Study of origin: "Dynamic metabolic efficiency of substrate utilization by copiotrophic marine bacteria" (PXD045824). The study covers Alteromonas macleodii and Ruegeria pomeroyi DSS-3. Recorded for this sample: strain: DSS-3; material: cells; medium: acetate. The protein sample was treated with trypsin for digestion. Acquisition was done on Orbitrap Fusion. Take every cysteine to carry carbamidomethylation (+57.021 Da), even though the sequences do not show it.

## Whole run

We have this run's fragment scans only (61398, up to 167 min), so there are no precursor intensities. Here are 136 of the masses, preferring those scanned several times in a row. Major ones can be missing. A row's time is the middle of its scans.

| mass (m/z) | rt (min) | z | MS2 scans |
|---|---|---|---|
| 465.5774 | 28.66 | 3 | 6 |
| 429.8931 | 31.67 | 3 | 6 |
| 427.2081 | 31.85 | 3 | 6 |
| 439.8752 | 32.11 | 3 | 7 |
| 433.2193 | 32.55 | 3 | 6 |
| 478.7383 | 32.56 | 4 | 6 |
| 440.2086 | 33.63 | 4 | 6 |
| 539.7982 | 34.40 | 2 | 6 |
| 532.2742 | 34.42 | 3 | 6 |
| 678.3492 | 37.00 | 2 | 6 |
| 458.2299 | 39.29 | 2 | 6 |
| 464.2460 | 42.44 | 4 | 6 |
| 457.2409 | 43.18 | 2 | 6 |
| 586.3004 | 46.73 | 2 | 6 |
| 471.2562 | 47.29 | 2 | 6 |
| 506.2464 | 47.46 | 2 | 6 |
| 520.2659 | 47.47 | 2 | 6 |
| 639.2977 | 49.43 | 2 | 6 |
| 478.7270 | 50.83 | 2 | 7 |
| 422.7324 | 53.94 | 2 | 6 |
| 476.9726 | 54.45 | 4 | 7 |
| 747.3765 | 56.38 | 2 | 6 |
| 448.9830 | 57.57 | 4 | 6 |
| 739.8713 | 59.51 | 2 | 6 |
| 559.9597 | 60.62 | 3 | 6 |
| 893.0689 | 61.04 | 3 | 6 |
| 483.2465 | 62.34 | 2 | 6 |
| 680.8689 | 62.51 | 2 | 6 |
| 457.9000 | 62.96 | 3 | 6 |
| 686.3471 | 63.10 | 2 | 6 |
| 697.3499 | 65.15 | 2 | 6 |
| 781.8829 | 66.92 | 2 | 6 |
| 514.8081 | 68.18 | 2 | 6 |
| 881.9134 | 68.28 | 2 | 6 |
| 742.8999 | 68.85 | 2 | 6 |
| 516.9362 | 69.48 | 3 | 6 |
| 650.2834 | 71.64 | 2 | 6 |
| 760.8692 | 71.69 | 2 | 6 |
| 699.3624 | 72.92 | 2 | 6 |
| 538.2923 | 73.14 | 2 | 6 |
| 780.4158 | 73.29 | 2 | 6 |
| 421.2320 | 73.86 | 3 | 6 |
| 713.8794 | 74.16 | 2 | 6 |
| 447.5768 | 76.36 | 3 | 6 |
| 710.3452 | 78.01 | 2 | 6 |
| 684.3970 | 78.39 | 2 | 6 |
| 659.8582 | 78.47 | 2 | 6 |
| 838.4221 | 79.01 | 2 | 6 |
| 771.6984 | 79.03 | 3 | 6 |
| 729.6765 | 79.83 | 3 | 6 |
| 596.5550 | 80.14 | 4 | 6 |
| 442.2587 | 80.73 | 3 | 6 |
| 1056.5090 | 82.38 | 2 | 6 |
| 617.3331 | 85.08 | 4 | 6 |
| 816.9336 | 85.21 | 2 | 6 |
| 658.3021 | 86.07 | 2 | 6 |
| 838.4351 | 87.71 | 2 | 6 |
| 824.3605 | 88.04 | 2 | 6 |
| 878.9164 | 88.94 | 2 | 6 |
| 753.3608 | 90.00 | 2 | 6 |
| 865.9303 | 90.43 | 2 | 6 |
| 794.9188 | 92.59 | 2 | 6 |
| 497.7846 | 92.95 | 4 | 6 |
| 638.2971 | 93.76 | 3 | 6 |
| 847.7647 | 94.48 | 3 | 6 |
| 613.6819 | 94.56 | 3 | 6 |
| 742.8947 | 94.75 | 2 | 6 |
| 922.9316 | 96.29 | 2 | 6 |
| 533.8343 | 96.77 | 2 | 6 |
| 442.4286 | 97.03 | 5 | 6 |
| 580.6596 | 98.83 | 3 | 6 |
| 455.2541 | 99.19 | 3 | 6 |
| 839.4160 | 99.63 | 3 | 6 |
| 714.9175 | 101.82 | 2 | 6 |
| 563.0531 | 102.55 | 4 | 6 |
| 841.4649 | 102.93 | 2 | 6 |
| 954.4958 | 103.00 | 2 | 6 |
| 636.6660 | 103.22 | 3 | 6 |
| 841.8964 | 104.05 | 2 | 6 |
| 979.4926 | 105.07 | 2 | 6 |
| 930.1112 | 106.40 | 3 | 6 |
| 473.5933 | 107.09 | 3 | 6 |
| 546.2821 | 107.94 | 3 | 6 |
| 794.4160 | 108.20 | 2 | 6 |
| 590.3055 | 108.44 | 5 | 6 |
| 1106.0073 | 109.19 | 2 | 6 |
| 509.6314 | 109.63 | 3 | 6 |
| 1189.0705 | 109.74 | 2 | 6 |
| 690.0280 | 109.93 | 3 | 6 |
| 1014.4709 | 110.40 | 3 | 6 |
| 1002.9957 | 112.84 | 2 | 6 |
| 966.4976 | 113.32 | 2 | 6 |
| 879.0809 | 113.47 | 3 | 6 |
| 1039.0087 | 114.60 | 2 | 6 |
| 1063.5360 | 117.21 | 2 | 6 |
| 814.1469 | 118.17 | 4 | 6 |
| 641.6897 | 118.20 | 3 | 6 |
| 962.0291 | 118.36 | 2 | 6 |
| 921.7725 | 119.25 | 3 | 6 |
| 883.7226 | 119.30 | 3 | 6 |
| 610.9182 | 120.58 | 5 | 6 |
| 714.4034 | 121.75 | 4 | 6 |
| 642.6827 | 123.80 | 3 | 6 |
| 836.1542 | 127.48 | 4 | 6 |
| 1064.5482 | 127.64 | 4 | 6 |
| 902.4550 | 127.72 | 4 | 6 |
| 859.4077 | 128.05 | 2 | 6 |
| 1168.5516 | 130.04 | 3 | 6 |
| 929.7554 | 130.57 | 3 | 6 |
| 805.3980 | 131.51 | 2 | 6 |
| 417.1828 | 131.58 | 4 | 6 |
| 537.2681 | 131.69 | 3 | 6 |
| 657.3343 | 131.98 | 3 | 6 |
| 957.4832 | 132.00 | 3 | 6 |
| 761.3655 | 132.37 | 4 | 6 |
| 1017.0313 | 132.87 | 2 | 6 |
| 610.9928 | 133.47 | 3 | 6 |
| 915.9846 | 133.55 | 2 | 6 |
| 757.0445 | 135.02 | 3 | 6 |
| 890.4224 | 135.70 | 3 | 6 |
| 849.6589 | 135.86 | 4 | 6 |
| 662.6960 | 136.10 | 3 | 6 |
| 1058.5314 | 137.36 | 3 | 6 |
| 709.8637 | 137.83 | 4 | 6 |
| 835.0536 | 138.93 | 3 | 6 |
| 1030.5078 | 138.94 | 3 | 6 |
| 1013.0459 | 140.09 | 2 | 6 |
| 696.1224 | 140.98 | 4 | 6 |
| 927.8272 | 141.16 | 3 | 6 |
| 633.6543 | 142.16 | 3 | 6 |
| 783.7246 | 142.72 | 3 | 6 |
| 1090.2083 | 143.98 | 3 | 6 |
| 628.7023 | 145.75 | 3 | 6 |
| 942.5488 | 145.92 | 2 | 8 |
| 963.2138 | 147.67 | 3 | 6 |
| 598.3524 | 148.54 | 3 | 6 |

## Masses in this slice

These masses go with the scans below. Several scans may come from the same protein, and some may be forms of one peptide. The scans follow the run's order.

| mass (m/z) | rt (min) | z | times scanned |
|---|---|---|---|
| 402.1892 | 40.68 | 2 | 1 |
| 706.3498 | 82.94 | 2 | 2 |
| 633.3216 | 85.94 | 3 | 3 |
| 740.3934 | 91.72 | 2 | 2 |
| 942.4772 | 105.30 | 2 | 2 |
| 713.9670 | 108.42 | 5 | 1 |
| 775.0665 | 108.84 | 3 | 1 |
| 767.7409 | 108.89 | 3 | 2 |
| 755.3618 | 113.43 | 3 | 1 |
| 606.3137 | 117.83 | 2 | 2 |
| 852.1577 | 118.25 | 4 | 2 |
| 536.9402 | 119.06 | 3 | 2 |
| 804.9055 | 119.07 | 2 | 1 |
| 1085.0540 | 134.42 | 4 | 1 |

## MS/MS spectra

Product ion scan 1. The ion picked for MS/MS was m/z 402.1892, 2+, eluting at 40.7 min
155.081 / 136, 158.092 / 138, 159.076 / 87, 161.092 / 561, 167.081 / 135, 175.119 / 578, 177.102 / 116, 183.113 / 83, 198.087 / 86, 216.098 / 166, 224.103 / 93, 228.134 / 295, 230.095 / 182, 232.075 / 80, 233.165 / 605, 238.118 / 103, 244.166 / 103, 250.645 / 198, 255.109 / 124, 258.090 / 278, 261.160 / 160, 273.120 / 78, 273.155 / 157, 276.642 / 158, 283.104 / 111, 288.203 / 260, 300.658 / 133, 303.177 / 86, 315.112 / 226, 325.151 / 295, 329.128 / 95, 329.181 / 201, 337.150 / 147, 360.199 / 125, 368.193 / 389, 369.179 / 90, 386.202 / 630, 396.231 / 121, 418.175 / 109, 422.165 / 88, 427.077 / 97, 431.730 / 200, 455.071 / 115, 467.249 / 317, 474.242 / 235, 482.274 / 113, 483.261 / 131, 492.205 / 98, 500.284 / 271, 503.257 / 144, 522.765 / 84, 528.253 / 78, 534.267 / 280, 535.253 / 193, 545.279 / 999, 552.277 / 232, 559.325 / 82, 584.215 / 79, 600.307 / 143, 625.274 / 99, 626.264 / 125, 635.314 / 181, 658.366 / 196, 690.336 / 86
Hits:
* INTGPCAA | 0.99
Explained peaks: y_2+ (161.092), b_2+ (228.134), internal NTG-H2O (255.109), internal NTG (273.120), internal GPC (315.112), internal PCA (329.128), b_3+ (329.181), b_4-H2O+ (368.193), b_4-NH3+ (369.179), b_4+ (386.202), y_4+ (418.175), b_6-H2O+ (625.274), b_6-NH3+ (626.264)

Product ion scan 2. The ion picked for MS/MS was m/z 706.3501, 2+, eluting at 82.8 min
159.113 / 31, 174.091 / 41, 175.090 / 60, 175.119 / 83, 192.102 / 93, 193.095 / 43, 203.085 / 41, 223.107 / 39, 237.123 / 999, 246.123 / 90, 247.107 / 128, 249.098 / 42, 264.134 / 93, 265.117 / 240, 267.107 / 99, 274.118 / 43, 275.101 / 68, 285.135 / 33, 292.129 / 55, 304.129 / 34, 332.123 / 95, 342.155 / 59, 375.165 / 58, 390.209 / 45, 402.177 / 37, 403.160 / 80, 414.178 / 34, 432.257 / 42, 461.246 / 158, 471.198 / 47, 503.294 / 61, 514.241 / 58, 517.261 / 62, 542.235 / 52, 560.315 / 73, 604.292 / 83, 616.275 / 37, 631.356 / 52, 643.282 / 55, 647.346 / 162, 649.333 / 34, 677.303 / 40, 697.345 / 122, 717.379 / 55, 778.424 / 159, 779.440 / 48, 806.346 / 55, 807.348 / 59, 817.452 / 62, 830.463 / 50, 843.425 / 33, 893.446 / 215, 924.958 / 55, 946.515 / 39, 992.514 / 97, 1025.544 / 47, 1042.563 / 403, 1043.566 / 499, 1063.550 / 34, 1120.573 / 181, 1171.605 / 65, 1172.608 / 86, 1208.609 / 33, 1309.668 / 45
Hits:
* QYGAVDFQAGLSR | 0.99
Explained peaks: y_1+ (175.119), a_2+ (264.134), b_2-H2O+ (274.118), b_2-NH3+ (275.101), b_2+ (292.129), b_3-NH3+ (332.123), b_4-H2O+ (402.177), b_4-NH3+ (403.160), y_4+ (432.257), y_5+ (503.294), b_6-H2O+ (616.275), y_6+ (631.356), precursor-H2O++ (697.345), y_7+ (778.424), y_8+ (893.446), y_9+ (992.514), y_10+ (1063.550), y_11+ (1120.573)

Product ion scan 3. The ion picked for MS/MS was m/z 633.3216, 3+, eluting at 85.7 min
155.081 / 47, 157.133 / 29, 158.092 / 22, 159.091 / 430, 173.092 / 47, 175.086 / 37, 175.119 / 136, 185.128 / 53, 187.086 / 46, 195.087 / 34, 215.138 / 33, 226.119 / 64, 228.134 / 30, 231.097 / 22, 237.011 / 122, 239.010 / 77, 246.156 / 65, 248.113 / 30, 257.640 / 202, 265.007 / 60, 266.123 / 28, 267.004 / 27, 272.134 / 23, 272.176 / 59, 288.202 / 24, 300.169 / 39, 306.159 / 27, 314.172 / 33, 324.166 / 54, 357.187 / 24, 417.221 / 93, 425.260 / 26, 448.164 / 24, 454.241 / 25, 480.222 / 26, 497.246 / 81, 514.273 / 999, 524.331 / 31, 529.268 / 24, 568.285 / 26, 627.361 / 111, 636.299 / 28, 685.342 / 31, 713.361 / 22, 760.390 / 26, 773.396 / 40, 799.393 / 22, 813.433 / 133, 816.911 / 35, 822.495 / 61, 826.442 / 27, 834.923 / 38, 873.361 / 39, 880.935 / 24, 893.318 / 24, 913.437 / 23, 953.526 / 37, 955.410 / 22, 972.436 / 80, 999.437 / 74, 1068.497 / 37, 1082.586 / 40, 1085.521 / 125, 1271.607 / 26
Hits:
* TANNGGKDDVLWIPGANR | 0.90
Explained peaks: b_2-H2O+ (155.081), y_1-NH3+ (158.092), imm W (159.091), b_2+ (173.092), y_1+ (175.119), internal PGA (226.119), y_5++ (257.640), y_2-NH3+ (272.134), internal LW-CO (272.176), internal LW (300.169), internal NGGK (357.187), y_4+ (417.221), internal WIPG (454.241), y_5-NH3+ (497.246), y_5+ (514.273), y_6+ (627.361), b_12++ (636.299), y_7+ (813.433), b_9+ (873.361), b_10-NH3+ (955.410), b_10+ (972.436), b_11-NH3+ (1068.497), b_11+ (1085.521), b_12+ (1271.607)

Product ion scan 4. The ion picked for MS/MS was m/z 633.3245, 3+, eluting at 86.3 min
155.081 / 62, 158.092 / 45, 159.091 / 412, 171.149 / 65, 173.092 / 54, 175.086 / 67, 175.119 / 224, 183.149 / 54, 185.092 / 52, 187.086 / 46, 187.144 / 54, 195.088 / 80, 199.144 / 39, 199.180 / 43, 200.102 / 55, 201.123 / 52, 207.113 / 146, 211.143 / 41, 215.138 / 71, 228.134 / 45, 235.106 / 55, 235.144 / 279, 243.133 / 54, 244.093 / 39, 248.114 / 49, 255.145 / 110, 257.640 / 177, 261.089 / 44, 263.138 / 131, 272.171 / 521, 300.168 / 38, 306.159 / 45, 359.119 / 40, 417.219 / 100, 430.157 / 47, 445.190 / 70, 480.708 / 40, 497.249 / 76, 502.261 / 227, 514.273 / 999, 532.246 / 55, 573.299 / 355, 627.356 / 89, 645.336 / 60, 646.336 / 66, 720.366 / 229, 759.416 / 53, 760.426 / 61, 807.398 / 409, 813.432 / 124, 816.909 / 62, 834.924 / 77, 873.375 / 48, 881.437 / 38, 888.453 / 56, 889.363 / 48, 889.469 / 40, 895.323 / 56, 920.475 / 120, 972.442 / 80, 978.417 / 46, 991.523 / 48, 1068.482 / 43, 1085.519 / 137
Same precursor as scan 3. Recurring here: scan 3's b_10+, b_11+, y_1+, y_4+, y_5+, y_5++, y_6+ and y_7+.
Hits:
* TANNGGKDDVLWIPGANR | 0.90
Explained peaks: b_2-H2O+ (155.081), y_1-NH3+ (158.092), imm W (159.091), b_2+ (173.092), y_1+ (175.119), y_5++ (257.640), y_4+ (417.219), y_5-NH3+ (497.249), y_5+ (514.273), y_6+ (627.356), y_7+ (813.432), b_9+ (873.375), b_10+ (972.442), b_11+ (1085.519)
Likely also present: YVAQDDQSALSFATEPR (3+), giving b_2+ (263.138), y_2+ (272.171), y_4+ (502.261), y_5+ (573.299), y_6+ (720.366), y_7+ (807.398), b_9+ (978.417), y_9+ (991.523)

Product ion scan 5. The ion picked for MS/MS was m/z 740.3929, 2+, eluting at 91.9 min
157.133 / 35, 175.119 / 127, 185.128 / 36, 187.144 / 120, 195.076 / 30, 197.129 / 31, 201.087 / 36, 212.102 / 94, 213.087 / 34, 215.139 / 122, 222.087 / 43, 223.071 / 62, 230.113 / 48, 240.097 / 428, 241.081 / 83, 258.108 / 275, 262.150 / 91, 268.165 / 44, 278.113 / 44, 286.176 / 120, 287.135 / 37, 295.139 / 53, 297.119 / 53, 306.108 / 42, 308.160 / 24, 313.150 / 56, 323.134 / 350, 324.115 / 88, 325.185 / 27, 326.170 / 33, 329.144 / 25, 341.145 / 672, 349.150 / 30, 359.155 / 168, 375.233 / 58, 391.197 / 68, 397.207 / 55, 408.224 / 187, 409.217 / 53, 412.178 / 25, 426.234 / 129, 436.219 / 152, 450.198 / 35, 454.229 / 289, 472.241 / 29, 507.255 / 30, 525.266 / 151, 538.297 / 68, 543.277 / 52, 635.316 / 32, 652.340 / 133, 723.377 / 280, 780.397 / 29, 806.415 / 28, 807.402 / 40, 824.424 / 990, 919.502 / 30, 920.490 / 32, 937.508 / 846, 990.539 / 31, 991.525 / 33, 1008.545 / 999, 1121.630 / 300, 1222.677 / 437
Hits:
* EQTLAITANYLSR | 0.99
Explained peaks: internal LA-CO (157.133), y_1+ (175.119), internal LA (185.128), internal TL-CO (187.144), internal TL-H2O (197.129), internal TL (215.139), a_2+ (230.113), b_2-H2O+ (240.097), b_2-NH3+ (241.081), b_2+ (258.108), y_2+ (262.150), internal TLA-H2O (268.165), internal NY (278.113), internal TLA (286.176), internal TAN (287.135), b_3-H2O+ (341.145), internal ANY (349.150), b_3+ (359.155), y_3+ (375.233), internal NYL (391.197), internal TANY (450.198), b_4-H2O+ (454.229), b_4+ (472.241), b_5-H2O+ (525.266), y_4+ (538.297), b_5+ (543.277), y_5-NH3+ (635.316), y_5+ (652.340), y_6+ (723.377), y_7-H2O+ (806.415), y_7-NH3+ (807.402), y_7+ (824.424), y_8-H2O+ (919.502), y_8-NH3+ (920.490), y_8+ (937.508), y_9-H2O+ (990.539), y_9-NH3+ (991.525), y_9+ (1008.545), y_10+ (1121.630), y_11+ (1222.677)

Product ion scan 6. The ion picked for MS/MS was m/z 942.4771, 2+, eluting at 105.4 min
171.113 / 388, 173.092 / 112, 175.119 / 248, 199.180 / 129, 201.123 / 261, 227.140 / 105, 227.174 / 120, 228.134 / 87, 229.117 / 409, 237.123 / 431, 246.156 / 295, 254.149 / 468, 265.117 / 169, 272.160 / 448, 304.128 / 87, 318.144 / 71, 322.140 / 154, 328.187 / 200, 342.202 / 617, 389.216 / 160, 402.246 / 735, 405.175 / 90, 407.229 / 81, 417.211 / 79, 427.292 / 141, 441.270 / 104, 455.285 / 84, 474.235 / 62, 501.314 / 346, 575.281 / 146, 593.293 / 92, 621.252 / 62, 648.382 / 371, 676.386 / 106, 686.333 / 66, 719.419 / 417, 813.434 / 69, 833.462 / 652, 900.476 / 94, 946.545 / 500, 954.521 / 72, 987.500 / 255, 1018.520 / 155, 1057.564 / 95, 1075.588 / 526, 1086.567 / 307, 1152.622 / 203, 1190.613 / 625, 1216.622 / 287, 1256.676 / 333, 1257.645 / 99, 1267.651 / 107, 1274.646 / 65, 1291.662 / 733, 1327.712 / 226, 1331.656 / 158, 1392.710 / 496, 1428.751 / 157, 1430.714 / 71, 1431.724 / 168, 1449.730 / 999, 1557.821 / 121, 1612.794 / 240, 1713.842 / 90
Hits:
* VATYGTTDELNAFVGVAR | 0.99
Explained peaks: b_2+ (171.113), internal AT (173.092), y_1+ (175.119), internal LN (228.134), internal TY-CO (237.123), y_2+ (246.156), b_3-H2O+ (254.149), internal TY (265.117), b_3+ (272.160), internal TYG-H2O (304.128), internal TYG (322.140), y_4+ (402.246), b_4-H2O+ (417.211), b_5-H2O+ (474.235), y_5+ (501.314), b_6-H2O+ (575.281), b_6+ (593.293), y_6+ (648.382), y_7+ (719.419), y_8+ (833.462), y_9+ (946.545), y_10+ (1075.588), y_11+ (1190.613), y_12-NH3+ (1274.646), y_12+ (1291.662), y_13+ (1392.710), y_14-H2O+ (1431.724), y_14+ (1449.730), y_15+ (1612.794), y_16+ (1713.842)
Likely also present: DLVETAGIVSSHGSPLFR (2+), giving b_2+ (229.117), b_3+ (328.187), b_7+ (686.333), y_7+ (813.434), y_9+ (987.500), y_10+ (1086.567), y_12+ (1256.676), y_13+ (1327.712), y_14+ (1428.751)

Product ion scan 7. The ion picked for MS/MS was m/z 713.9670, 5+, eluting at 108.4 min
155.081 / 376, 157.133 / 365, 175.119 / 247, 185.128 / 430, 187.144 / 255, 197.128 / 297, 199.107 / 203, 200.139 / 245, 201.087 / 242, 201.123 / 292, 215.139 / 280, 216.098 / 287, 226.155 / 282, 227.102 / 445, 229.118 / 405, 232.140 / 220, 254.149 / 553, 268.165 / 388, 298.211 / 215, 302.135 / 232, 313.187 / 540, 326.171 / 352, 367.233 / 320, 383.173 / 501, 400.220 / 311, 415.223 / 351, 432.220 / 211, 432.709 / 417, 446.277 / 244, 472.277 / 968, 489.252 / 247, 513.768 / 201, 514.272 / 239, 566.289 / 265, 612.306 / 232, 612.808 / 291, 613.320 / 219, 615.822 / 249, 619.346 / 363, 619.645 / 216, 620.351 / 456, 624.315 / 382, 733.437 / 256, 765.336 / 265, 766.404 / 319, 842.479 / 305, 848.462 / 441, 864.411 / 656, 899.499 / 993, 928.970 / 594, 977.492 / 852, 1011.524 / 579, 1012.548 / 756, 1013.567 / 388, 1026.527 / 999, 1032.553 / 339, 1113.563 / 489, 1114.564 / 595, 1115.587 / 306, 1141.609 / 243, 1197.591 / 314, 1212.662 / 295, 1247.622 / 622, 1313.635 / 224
Hits: no peptide assigned

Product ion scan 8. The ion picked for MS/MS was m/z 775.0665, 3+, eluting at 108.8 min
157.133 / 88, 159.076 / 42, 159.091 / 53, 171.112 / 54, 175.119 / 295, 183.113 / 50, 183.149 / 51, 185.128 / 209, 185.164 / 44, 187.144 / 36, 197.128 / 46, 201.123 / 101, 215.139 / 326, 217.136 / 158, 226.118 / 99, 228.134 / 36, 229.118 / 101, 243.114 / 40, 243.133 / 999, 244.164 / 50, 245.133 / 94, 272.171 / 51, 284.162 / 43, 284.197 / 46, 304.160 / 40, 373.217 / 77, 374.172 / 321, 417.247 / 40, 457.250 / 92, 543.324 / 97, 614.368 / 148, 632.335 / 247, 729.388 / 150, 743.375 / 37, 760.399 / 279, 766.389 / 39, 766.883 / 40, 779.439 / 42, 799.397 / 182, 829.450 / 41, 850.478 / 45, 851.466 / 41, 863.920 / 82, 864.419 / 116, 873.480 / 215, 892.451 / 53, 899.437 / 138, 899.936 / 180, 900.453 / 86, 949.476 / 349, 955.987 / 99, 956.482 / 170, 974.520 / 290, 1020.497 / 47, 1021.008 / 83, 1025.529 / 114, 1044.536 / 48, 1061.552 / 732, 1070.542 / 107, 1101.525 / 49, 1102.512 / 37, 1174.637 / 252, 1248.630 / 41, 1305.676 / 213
Hits:
* LAVELAEGETVNPQAITYLNR plus a sodium ion in place of a proton (+21.982 Da), site not determined | 0.90
Explained peaks: a_2+ (157.133), y_1+ (175.119), b_2+ (185.128), b_3+ (284.197), y_6+ (779.439), y_14++ (799.397), y_7+ (850.478), y_15++ (863.920), y_15++ iso1 (864.419), y_16++ (899.437), y_16++ iso1 (899.936), y_17++ (955.987), y_17++ iso1 (956.482), y_18++ (1020.497)

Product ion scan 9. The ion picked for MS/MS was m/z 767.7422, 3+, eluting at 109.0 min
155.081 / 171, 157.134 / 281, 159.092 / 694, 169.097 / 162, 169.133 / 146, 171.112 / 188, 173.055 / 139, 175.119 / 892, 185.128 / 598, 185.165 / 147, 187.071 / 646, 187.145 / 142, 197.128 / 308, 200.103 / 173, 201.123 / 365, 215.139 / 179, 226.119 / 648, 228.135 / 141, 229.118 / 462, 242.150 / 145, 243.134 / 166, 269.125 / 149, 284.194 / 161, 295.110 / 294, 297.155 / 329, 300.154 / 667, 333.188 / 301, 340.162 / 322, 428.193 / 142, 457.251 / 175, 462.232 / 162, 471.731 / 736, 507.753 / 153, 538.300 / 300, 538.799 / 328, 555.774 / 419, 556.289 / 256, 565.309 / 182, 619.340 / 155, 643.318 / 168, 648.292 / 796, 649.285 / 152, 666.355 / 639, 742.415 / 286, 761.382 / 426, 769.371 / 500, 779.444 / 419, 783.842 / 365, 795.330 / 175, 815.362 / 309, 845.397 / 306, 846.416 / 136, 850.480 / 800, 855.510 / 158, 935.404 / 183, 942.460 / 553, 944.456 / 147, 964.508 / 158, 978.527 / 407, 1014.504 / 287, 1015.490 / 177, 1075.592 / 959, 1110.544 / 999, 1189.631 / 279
Relative to scan 8, this peptide measures about 21.97 Da lighter. Recurring here: scan 8's b_2+, b_3+, y_1+, y_6+ and y_7+.
Hits:
* LAVELAEGETVNPQAITYLNR | 0.99
Explained peaks: a_2+ (157.134), y_1+ (175.119), b_2+ (185.128), b_3+ (284.194), internal PQA (297.155), internal AVE (300.154), internal NPQ (340.162), y_9++ (538.300), y_9++ iso1 (538.799), y_4+ (565.309), y_5+ (666.355), y_6+ (779.444), y_7+ (850.480), y_8+ (978.527), y_9+ (1075.592), y_10+ (1189.631)

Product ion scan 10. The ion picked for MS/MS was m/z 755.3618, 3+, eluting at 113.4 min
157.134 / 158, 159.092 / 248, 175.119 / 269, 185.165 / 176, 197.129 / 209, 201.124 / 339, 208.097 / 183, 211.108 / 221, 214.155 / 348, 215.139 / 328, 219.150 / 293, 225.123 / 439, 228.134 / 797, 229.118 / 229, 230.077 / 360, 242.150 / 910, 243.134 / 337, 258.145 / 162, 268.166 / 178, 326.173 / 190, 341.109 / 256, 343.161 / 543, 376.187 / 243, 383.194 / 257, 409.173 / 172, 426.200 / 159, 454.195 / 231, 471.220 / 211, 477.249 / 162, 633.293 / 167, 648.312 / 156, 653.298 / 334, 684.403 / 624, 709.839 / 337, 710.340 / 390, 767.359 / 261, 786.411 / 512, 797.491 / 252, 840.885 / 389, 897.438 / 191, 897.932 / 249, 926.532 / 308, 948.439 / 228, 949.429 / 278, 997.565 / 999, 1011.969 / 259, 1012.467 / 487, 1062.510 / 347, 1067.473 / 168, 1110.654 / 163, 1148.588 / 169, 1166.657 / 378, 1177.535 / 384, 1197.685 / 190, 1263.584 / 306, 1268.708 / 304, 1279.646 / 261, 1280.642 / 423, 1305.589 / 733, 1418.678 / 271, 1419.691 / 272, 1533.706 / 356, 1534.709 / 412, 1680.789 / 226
Hits:
* IQNDLFDLGADLCRPEMEK | 0.99
Explained peaks: a_2+ (214.155), b_2-NH3+ (225.123), b_2+ (242.150), y_2-H2O+ (258.145), internal NDL (343.161), internal DLF (376.187), b_4-NH3+ (454.195), b_4+ (471.220), y_5+ (633.293), y_11++ (653.298), y_12++ (709.839), y_12++ iso1 (710.340), y_13++ (767.359), y_14++ (840.885), y_15++ (897.438), y_15++ iso1 (897.932), y_7+ (949.429), y_17++ (1011.969), y_17++ iso1 (1012.467), y_8+ (1062.510), y_18-NH3++ (1067.473), y_9+ (1177.535), y_11+ (1305.589), y_12+ (1418.678), y_12+ iso1 (1419.691), y_13+ (1533.706), y_13+ iso1 (1534.709), y_14+ (1680.789)

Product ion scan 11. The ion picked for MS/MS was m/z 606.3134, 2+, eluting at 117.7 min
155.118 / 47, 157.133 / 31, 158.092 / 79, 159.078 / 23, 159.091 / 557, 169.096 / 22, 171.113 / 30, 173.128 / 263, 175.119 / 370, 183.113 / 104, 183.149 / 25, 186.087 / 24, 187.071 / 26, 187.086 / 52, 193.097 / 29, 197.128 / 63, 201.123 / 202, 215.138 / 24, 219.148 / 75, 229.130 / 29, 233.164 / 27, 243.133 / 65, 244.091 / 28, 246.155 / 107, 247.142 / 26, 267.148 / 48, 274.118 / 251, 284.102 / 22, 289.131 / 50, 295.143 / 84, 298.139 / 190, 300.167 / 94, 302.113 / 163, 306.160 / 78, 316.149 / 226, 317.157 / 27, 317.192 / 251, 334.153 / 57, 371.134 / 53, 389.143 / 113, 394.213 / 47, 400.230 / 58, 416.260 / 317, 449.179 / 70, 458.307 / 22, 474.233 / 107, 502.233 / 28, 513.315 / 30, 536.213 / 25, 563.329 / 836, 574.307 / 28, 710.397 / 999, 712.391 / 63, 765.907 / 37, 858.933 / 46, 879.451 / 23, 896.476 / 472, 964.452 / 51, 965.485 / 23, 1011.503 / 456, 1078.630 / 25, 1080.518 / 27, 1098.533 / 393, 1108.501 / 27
Hits:
* LSDWFFVAAR | 0.99
Explained peaks: y_1-NH3+ (158.092), imm W (159.091), internal VA (171.113), a_2+ (173.128), y_1+ (175.119), b_2-H2O+ (183.113), b_2+ (201.123), internal FV-CO (219.148), y_2-NH3+ (229.130), y_2+ (246.155), internal FV (247.142), internal FF-CO (267.148), internal DW-CO (274.118), internal FF (295.143), b_3-H2O+ (298.139), y_3-NH3+ (300.167), internal DW (302.113), internal WF-CO (306.160), b_3+ (316.149), y_3+ (317.192), internal WF (334.153), internal SDW-H2O (371.134), internal SDW (389.143), internal FFV (394.213), y_4+ (416.260), internal DWF (449.179), a_4+ (474.233), b_4+ (502.233), internal SDWF (536.213), y_5+ (563.329), y_6+ (710.397), y_7-NH3+ (879.451), y_7+ (896.476), y_8+ (1011.503), y_9-H2O+ (1080.518), y_9+ (1098.533)

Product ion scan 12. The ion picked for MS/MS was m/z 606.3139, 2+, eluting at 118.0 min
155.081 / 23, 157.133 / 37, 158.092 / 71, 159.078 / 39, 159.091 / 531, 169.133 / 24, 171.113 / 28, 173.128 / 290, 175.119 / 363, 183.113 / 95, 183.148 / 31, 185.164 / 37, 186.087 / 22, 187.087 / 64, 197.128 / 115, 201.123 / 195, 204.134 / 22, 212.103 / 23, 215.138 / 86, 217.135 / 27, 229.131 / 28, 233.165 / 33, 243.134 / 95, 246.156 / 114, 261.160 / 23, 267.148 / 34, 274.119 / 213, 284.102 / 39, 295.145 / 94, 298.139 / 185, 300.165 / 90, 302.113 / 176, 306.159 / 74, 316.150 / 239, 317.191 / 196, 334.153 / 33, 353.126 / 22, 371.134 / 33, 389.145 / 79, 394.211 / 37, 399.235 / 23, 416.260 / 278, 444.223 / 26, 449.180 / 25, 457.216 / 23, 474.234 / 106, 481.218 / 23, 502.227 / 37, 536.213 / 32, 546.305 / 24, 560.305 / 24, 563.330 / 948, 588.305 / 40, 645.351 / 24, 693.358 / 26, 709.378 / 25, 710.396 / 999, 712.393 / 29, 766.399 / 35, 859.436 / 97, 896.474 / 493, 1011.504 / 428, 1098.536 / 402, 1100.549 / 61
The same precursor as scan 11 and at about the same time. Shared peaks include that scan's y_2+, y_3+, y_4+, y_5+, y_6+, y_7+, y_8+ and y_9+.
Hits:
* LSDWFFVAAR | 0.99
Explained peaks: y_1-NH3+ (158.092), imm W (159.091), internal VA (171.113), a_2+ (173.128), y_1+ (175.119), b_2-H2O+ (183.113), b_2+ (201.123), y_2-NH3+ (229.131), y_2+ (246.156), internal FF-CO (267.148), internal DW-CO (274.119), internal FF (295.145), b_3-H2O+ (298.139), y_3-NH3+ (300.165), internal DW (302.113), internal WF-CO (306.159), b_3+ (316.150), y_3+ (317.191), internal WF (334.153), internal SDW-H2O (371.134), internal SDW (389.145), internal FFV (394.211), y_4-NH3+ (399.235), y_4+ (416.260), internal DWF (449.180), a_4+ (474.234), b_4+ (502.227), internal SDWF (536.213), y_5-NH3+ (546.305), y_5+ (563.330), y_6+ (710.396), y_7+ (896.474), y_8+ (1011.504), y_9+ (1098.536)

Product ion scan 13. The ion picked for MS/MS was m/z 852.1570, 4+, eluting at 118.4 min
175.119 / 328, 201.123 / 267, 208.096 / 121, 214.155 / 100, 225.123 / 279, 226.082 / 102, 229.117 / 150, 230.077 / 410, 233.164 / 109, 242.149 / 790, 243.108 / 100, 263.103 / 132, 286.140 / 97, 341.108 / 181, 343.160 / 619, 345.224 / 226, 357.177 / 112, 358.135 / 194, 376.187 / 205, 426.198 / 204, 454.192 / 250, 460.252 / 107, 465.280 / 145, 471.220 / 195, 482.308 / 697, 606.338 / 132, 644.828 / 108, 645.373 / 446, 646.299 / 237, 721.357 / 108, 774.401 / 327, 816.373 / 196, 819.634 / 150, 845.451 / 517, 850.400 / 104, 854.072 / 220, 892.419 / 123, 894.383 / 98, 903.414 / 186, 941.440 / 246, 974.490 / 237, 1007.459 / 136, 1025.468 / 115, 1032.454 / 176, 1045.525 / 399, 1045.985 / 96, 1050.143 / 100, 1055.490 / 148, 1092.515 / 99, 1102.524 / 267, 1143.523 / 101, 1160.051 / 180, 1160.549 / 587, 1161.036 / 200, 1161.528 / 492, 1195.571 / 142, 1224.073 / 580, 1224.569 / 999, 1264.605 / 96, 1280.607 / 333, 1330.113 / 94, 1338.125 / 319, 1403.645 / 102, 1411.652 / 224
Relative to scan 10, this peptide measures about 1141.54 Da heavier. The peaks in common include scan 10's b_2+ and b_4+. Moved by the same mass, divided by the ion's charge: that scan's y_11++ to 1224.073 (y_21++ here), y_12++ to 1280.607 (y_22++ here), y_13++ to 1338.125 (y_23++ here), y_14++ to 1411.652 (y_24++ here).
Hits:
* IQNDLFDLGADLCRPEMEKDAEAEYPPLR | 0.99
Explained peaks: y_1+ (175.119), internal DL-CO (201.123), a_2+ (214.155), b_2-NH3+ (225.123), internal DL (229.117), internal ND (230.077), b_2+ (242.149), internal QN (243.108), internal FD (263.103), internal DLG (286.140), internal NDL (343.160), internal DLGA (357.177), internal QND (358.135), internal DLF (376.187), b_4-NH3+ (454.192), y_4-NH3+ (465.280), b_4+ (471.220), y_4+ (482.308), y_11++ (644.828), y_5+ (645.373), y_21+++ (816.373), y_7+ (845.451), y_22+++ (854.072), y_23+++ (892.419), y_24+++ (941.440), y_8+ (974.490), y_9+ (1045.525), y_17++ (1045.985), y_27+++ (1055.490), y_18++ (1102.524), y_10-NH3+ (1143.523), y_19++ (1160.051), y_10+ (1160.549), y_20++ (1195.571), y_21++ (1224.073), y_21++ iso1 (1224.569), y_22++ (1280.607), y_23++ (1338.125), y_24++ (1411.652)

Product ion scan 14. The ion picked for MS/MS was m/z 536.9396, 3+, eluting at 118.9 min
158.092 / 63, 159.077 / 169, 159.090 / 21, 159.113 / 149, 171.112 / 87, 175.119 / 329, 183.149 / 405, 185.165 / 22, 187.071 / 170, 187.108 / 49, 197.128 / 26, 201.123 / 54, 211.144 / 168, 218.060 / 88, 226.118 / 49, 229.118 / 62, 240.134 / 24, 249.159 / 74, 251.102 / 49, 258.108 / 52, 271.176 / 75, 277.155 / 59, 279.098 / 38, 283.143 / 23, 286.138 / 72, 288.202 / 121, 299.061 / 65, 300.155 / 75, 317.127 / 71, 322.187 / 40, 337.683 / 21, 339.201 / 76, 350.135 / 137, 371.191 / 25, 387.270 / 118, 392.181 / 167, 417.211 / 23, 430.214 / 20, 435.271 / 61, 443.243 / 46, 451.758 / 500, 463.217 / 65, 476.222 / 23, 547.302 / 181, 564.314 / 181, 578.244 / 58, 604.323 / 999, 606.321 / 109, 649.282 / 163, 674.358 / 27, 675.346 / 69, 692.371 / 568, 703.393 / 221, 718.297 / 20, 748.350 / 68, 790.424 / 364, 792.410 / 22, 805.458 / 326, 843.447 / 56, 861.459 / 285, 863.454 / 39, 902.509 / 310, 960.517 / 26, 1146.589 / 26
Hits:
* ADYLDAVASVGCVLR | 0.99
Explained peaks: y_1-NH3+ (158.092), a_2+ (159.077), internal SV-CO (159.113), y_1+ (175.119), b_2+ (187.071), internal SV (187.108), internal LD-CO (201.123), internal GC (218.060), internal LD (229.118), internal YL-CO (249.159), internal DY-CO (251.102), y_2-NH3+ (271.176), internal YL (277.155), internal DY (279.098), internal DAV (286.138), y_2+ (288.202), internal LDA (300.155), internal VGC (317.127), b_3+ (350.135), y_3+ (387.270), internal DYL (392.181), internal GCVL (430.214), b_4+ (463.217), y_4+ (547.302), b_5+ (578.244), y_5+ (604.323), b_6+ (649.282), y_6+ (703.393), b_7+ (748.350), y_7+ (790.424), y_8-H2O+ (843.447), y_8+ (861.459), y_11+ (1146.589)
Likely also present: GLPLQELFR (2+), giving b_2+ (171.112), y_2+ (322.187), y_3+ (435.271), y_4+ (564.314), y_5+ (692.371), y_6+ (805.458), y_7+ (902.509)

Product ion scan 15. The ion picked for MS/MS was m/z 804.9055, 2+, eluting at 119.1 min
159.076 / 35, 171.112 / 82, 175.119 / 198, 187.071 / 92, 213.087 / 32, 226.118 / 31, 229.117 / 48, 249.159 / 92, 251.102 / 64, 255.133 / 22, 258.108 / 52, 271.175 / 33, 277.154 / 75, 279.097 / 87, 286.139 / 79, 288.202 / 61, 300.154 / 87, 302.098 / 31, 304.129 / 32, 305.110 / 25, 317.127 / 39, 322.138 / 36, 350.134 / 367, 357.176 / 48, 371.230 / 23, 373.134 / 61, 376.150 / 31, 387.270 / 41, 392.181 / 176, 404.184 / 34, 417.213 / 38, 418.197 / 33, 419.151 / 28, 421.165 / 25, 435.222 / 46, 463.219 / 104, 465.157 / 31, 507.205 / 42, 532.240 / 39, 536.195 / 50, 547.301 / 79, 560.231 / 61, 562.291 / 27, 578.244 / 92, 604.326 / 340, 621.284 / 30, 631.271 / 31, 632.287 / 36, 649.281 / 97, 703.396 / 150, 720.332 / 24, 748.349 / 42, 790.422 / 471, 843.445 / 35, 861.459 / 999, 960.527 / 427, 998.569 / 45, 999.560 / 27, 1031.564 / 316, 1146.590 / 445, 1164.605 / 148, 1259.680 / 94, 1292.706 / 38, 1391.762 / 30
The same neutral mass as scan 14, in a different charge state and at about the same time. Recurring here: scan 14's y_2+, y_3+, y_4+, y_5+, y_6+, y_7+, y_8+ and y_11+.
Hits:
* ADYLDAVASVGCVLR | 0.99
Explained peaks: a_2+ (159.076), y_1+ (175.119), b_2+ (187.071), internal LD (229.117), internal YL-CO (249.159), internal DY-CO (251.102), y_2-NH3+ (271.175), internal YL (277.154), internal DY (279.097), internal DAV (286.139), y_2+ (288.202), internal VGC (317.127), a_3+ (322.138), b_3+ (350.134), internal DAVA (357.176), y_3+ (387.270), internal DYL (392.181), a_4+ (435.222), b_4+ (463.219), internal DYLD (507.205), y_4+ (547.301), b_5-H2O+ (560.231), b_5+ (578.244), y_5+ (604.326), a_6+ (621.284), b_6-H2O+ (631.271), b_6+ (649.281), y_6+ (703.396), b_7+ (748.349), y_7+ (790.422), y_8-H2O+ (843.445), y_8+ (861.459), y_9+ (960.527), y_10+ (1031.564), y_11+ (1146.590), y_12+ (1259.680)
Likely also present: GLETGADDYVVKPYSVVELMAR (3+), giving b_2+ (171.112), b_3+ (300.154), y_10+ (1164.605), y_11+ (1292.706), y_12+ (1391.762)

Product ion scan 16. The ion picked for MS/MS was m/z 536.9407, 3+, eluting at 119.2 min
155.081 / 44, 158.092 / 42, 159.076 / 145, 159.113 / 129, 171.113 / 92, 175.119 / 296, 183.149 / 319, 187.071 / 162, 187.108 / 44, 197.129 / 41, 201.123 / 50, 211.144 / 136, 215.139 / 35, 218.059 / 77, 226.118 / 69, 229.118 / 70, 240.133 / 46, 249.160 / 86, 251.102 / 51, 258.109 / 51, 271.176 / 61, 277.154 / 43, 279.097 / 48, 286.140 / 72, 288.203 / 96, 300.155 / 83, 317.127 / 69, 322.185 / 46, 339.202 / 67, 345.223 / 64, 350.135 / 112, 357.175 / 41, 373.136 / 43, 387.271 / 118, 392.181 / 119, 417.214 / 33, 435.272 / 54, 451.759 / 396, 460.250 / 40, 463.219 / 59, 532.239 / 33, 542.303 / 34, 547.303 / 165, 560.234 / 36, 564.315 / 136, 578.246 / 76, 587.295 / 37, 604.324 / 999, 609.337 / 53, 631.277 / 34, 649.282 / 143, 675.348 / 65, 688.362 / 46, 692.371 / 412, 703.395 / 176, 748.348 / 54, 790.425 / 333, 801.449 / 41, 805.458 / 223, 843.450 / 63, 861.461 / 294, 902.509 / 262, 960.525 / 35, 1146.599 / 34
The same precursor as scan 14 and at about the same time. Shared peaks include that scan's y_2+, y_3+, y_4+, y_5+, y_6+, y_7+, y_8+ and y_11+.
Hits:
* ADYLDAVASVGCVLR | 0.99
Explained peaks: y_1-NH3+ (158.092), a_2+ (159.076), internal SV-CO (159.113), y_1+ (175.119), b_2+ (187.071), internal SV (187.108), internal LD-CO (201.123), internal GC (218.059), internal LD (229.118), internal YL-CO (249.160), internal DY-CO (251.102), y_2-NH3+ (271.176), internal YL (277.154), internal DY (279.097), internal DAV (286.140), y_2+ (288.203), internal LDA (300.155), internal VGC (317.127), b_3+ (350.135), internal DAVA (357.175), y_3+ (387.271), internal DYL (392.181), b_4+ (463.219), y_4+ (547.303), b_5-H2O+ (560.234), b_5+ (578.246), y_5-NH3+ (587.295), y_5+ (604.324), b_6-H2O+ (631.277), b_6+ (649.282), y_6+ (703.395), b_7+ (748.348), y_7+ (790.425), y_8-H2O+ (843.450), y_8+ (861.461), y_9+ (960.525), y_11+ (1146.599)
Likely also present: GLPLQELFR (2+), giving b_2+ (171.113), y_2+ (322.185), y_3+ (435.272), y_4+ (564.315), y_5+ (692.371), y_6+ (805.458), y_7+ (902.509)

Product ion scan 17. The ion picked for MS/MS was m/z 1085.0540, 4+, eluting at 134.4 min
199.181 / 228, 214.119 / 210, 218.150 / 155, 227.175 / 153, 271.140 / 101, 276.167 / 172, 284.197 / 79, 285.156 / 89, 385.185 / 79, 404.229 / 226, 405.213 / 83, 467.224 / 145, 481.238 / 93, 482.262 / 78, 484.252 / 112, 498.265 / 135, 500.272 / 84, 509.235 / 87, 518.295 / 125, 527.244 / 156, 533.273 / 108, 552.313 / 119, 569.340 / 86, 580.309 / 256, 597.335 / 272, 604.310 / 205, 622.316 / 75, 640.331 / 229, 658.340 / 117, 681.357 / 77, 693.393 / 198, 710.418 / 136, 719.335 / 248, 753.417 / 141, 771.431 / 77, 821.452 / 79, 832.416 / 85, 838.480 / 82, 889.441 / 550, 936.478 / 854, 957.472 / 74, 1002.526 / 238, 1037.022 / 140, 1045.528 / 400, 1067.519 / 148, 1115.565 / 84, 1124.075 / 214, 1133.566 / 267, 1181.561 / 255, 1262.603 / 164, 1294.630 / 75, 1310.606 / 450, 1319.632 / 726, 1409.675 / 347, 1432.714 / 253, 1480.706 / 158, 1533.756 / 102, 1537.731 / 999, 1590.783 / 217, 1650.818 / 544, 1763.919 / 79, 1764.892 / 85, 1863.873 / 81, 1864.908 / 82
Hits: unidentified

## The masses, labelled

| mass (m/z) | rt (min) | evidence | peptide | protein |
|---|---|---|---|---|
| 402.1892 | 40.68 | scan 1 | INTGPCAA | Lipoprotein, putative (Q5LPR8) |
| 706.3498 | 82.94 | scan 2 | QYGAVDFQAGLSR | Lipoprotein, putative (Q5LPR8) |
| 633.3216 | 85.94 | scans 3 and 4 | TANNGGKDDVLWIPGANR | Corrinoid adenosyltransferase (Q5LVH9) |
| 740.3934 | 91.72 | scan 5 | EQTLAITANYLSR | Lipoprotein, putative (Q5LPR8) |
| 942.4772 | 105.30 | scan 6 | VATYGTTDELNAFVGVAR | Corrinoid adenosyltransferase (Q5LVH9) |
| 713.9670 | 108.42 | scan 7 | unassigned | - |
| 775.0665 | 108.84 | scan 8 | LAVELAEGETVNPQAITYLNR, carrying a sodium ion in place of a proton (+21.982 Da) at an undetermined site | Corrinoid adenosyltransferase (Q5LVH9) |
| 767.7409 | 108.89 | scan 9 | LAVELAEGETVNPQAITYLNR | Corrinoid adenosyltransferase (Q5LVH9) |
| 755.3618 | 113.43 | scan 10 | IQNDLFDLGADLCRPEMEK | Corrinoid adenosyltransferase (Q5LVH9) |
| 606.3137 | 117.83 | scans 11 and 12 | LSDWFFVAAR | Corrinoid adenosyltransferase (Q5LVH9) |
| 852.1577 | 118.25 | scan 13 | IQNDLFDLGADLCRPEMEKDAEAEYPPLR | Corrinoid adenosyltransferase (Q5LVH9) |
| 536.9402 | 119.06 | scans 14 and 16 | ADYLDAVASVGCVLR | Lipoprotein, putative (Q5LPR8) |
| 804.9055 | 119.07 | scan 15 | ADYLDAVASVGCVLR | Lipoprotein, putative (Q5LPR8) |
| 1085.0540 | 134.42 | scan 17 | unassigned | - |

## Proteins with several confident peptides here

- Scans 1, 2, 5, 14, 15 and 16: 4 peptides of Lipoprotein, putative (SPO2781, Q5LPR8). These scans cover residues 39-53, 57-82 and 96-103 of its 103 residues.
- Scans 3, 4, 6, 8, 9, 10, 11, 12 and 13: 6 peptides of Corrinoid adenosyltransferase (SPO0722, Q5LVH9). These scans cover residues 32-49, 63-91 and 142-190 of its 190 residues.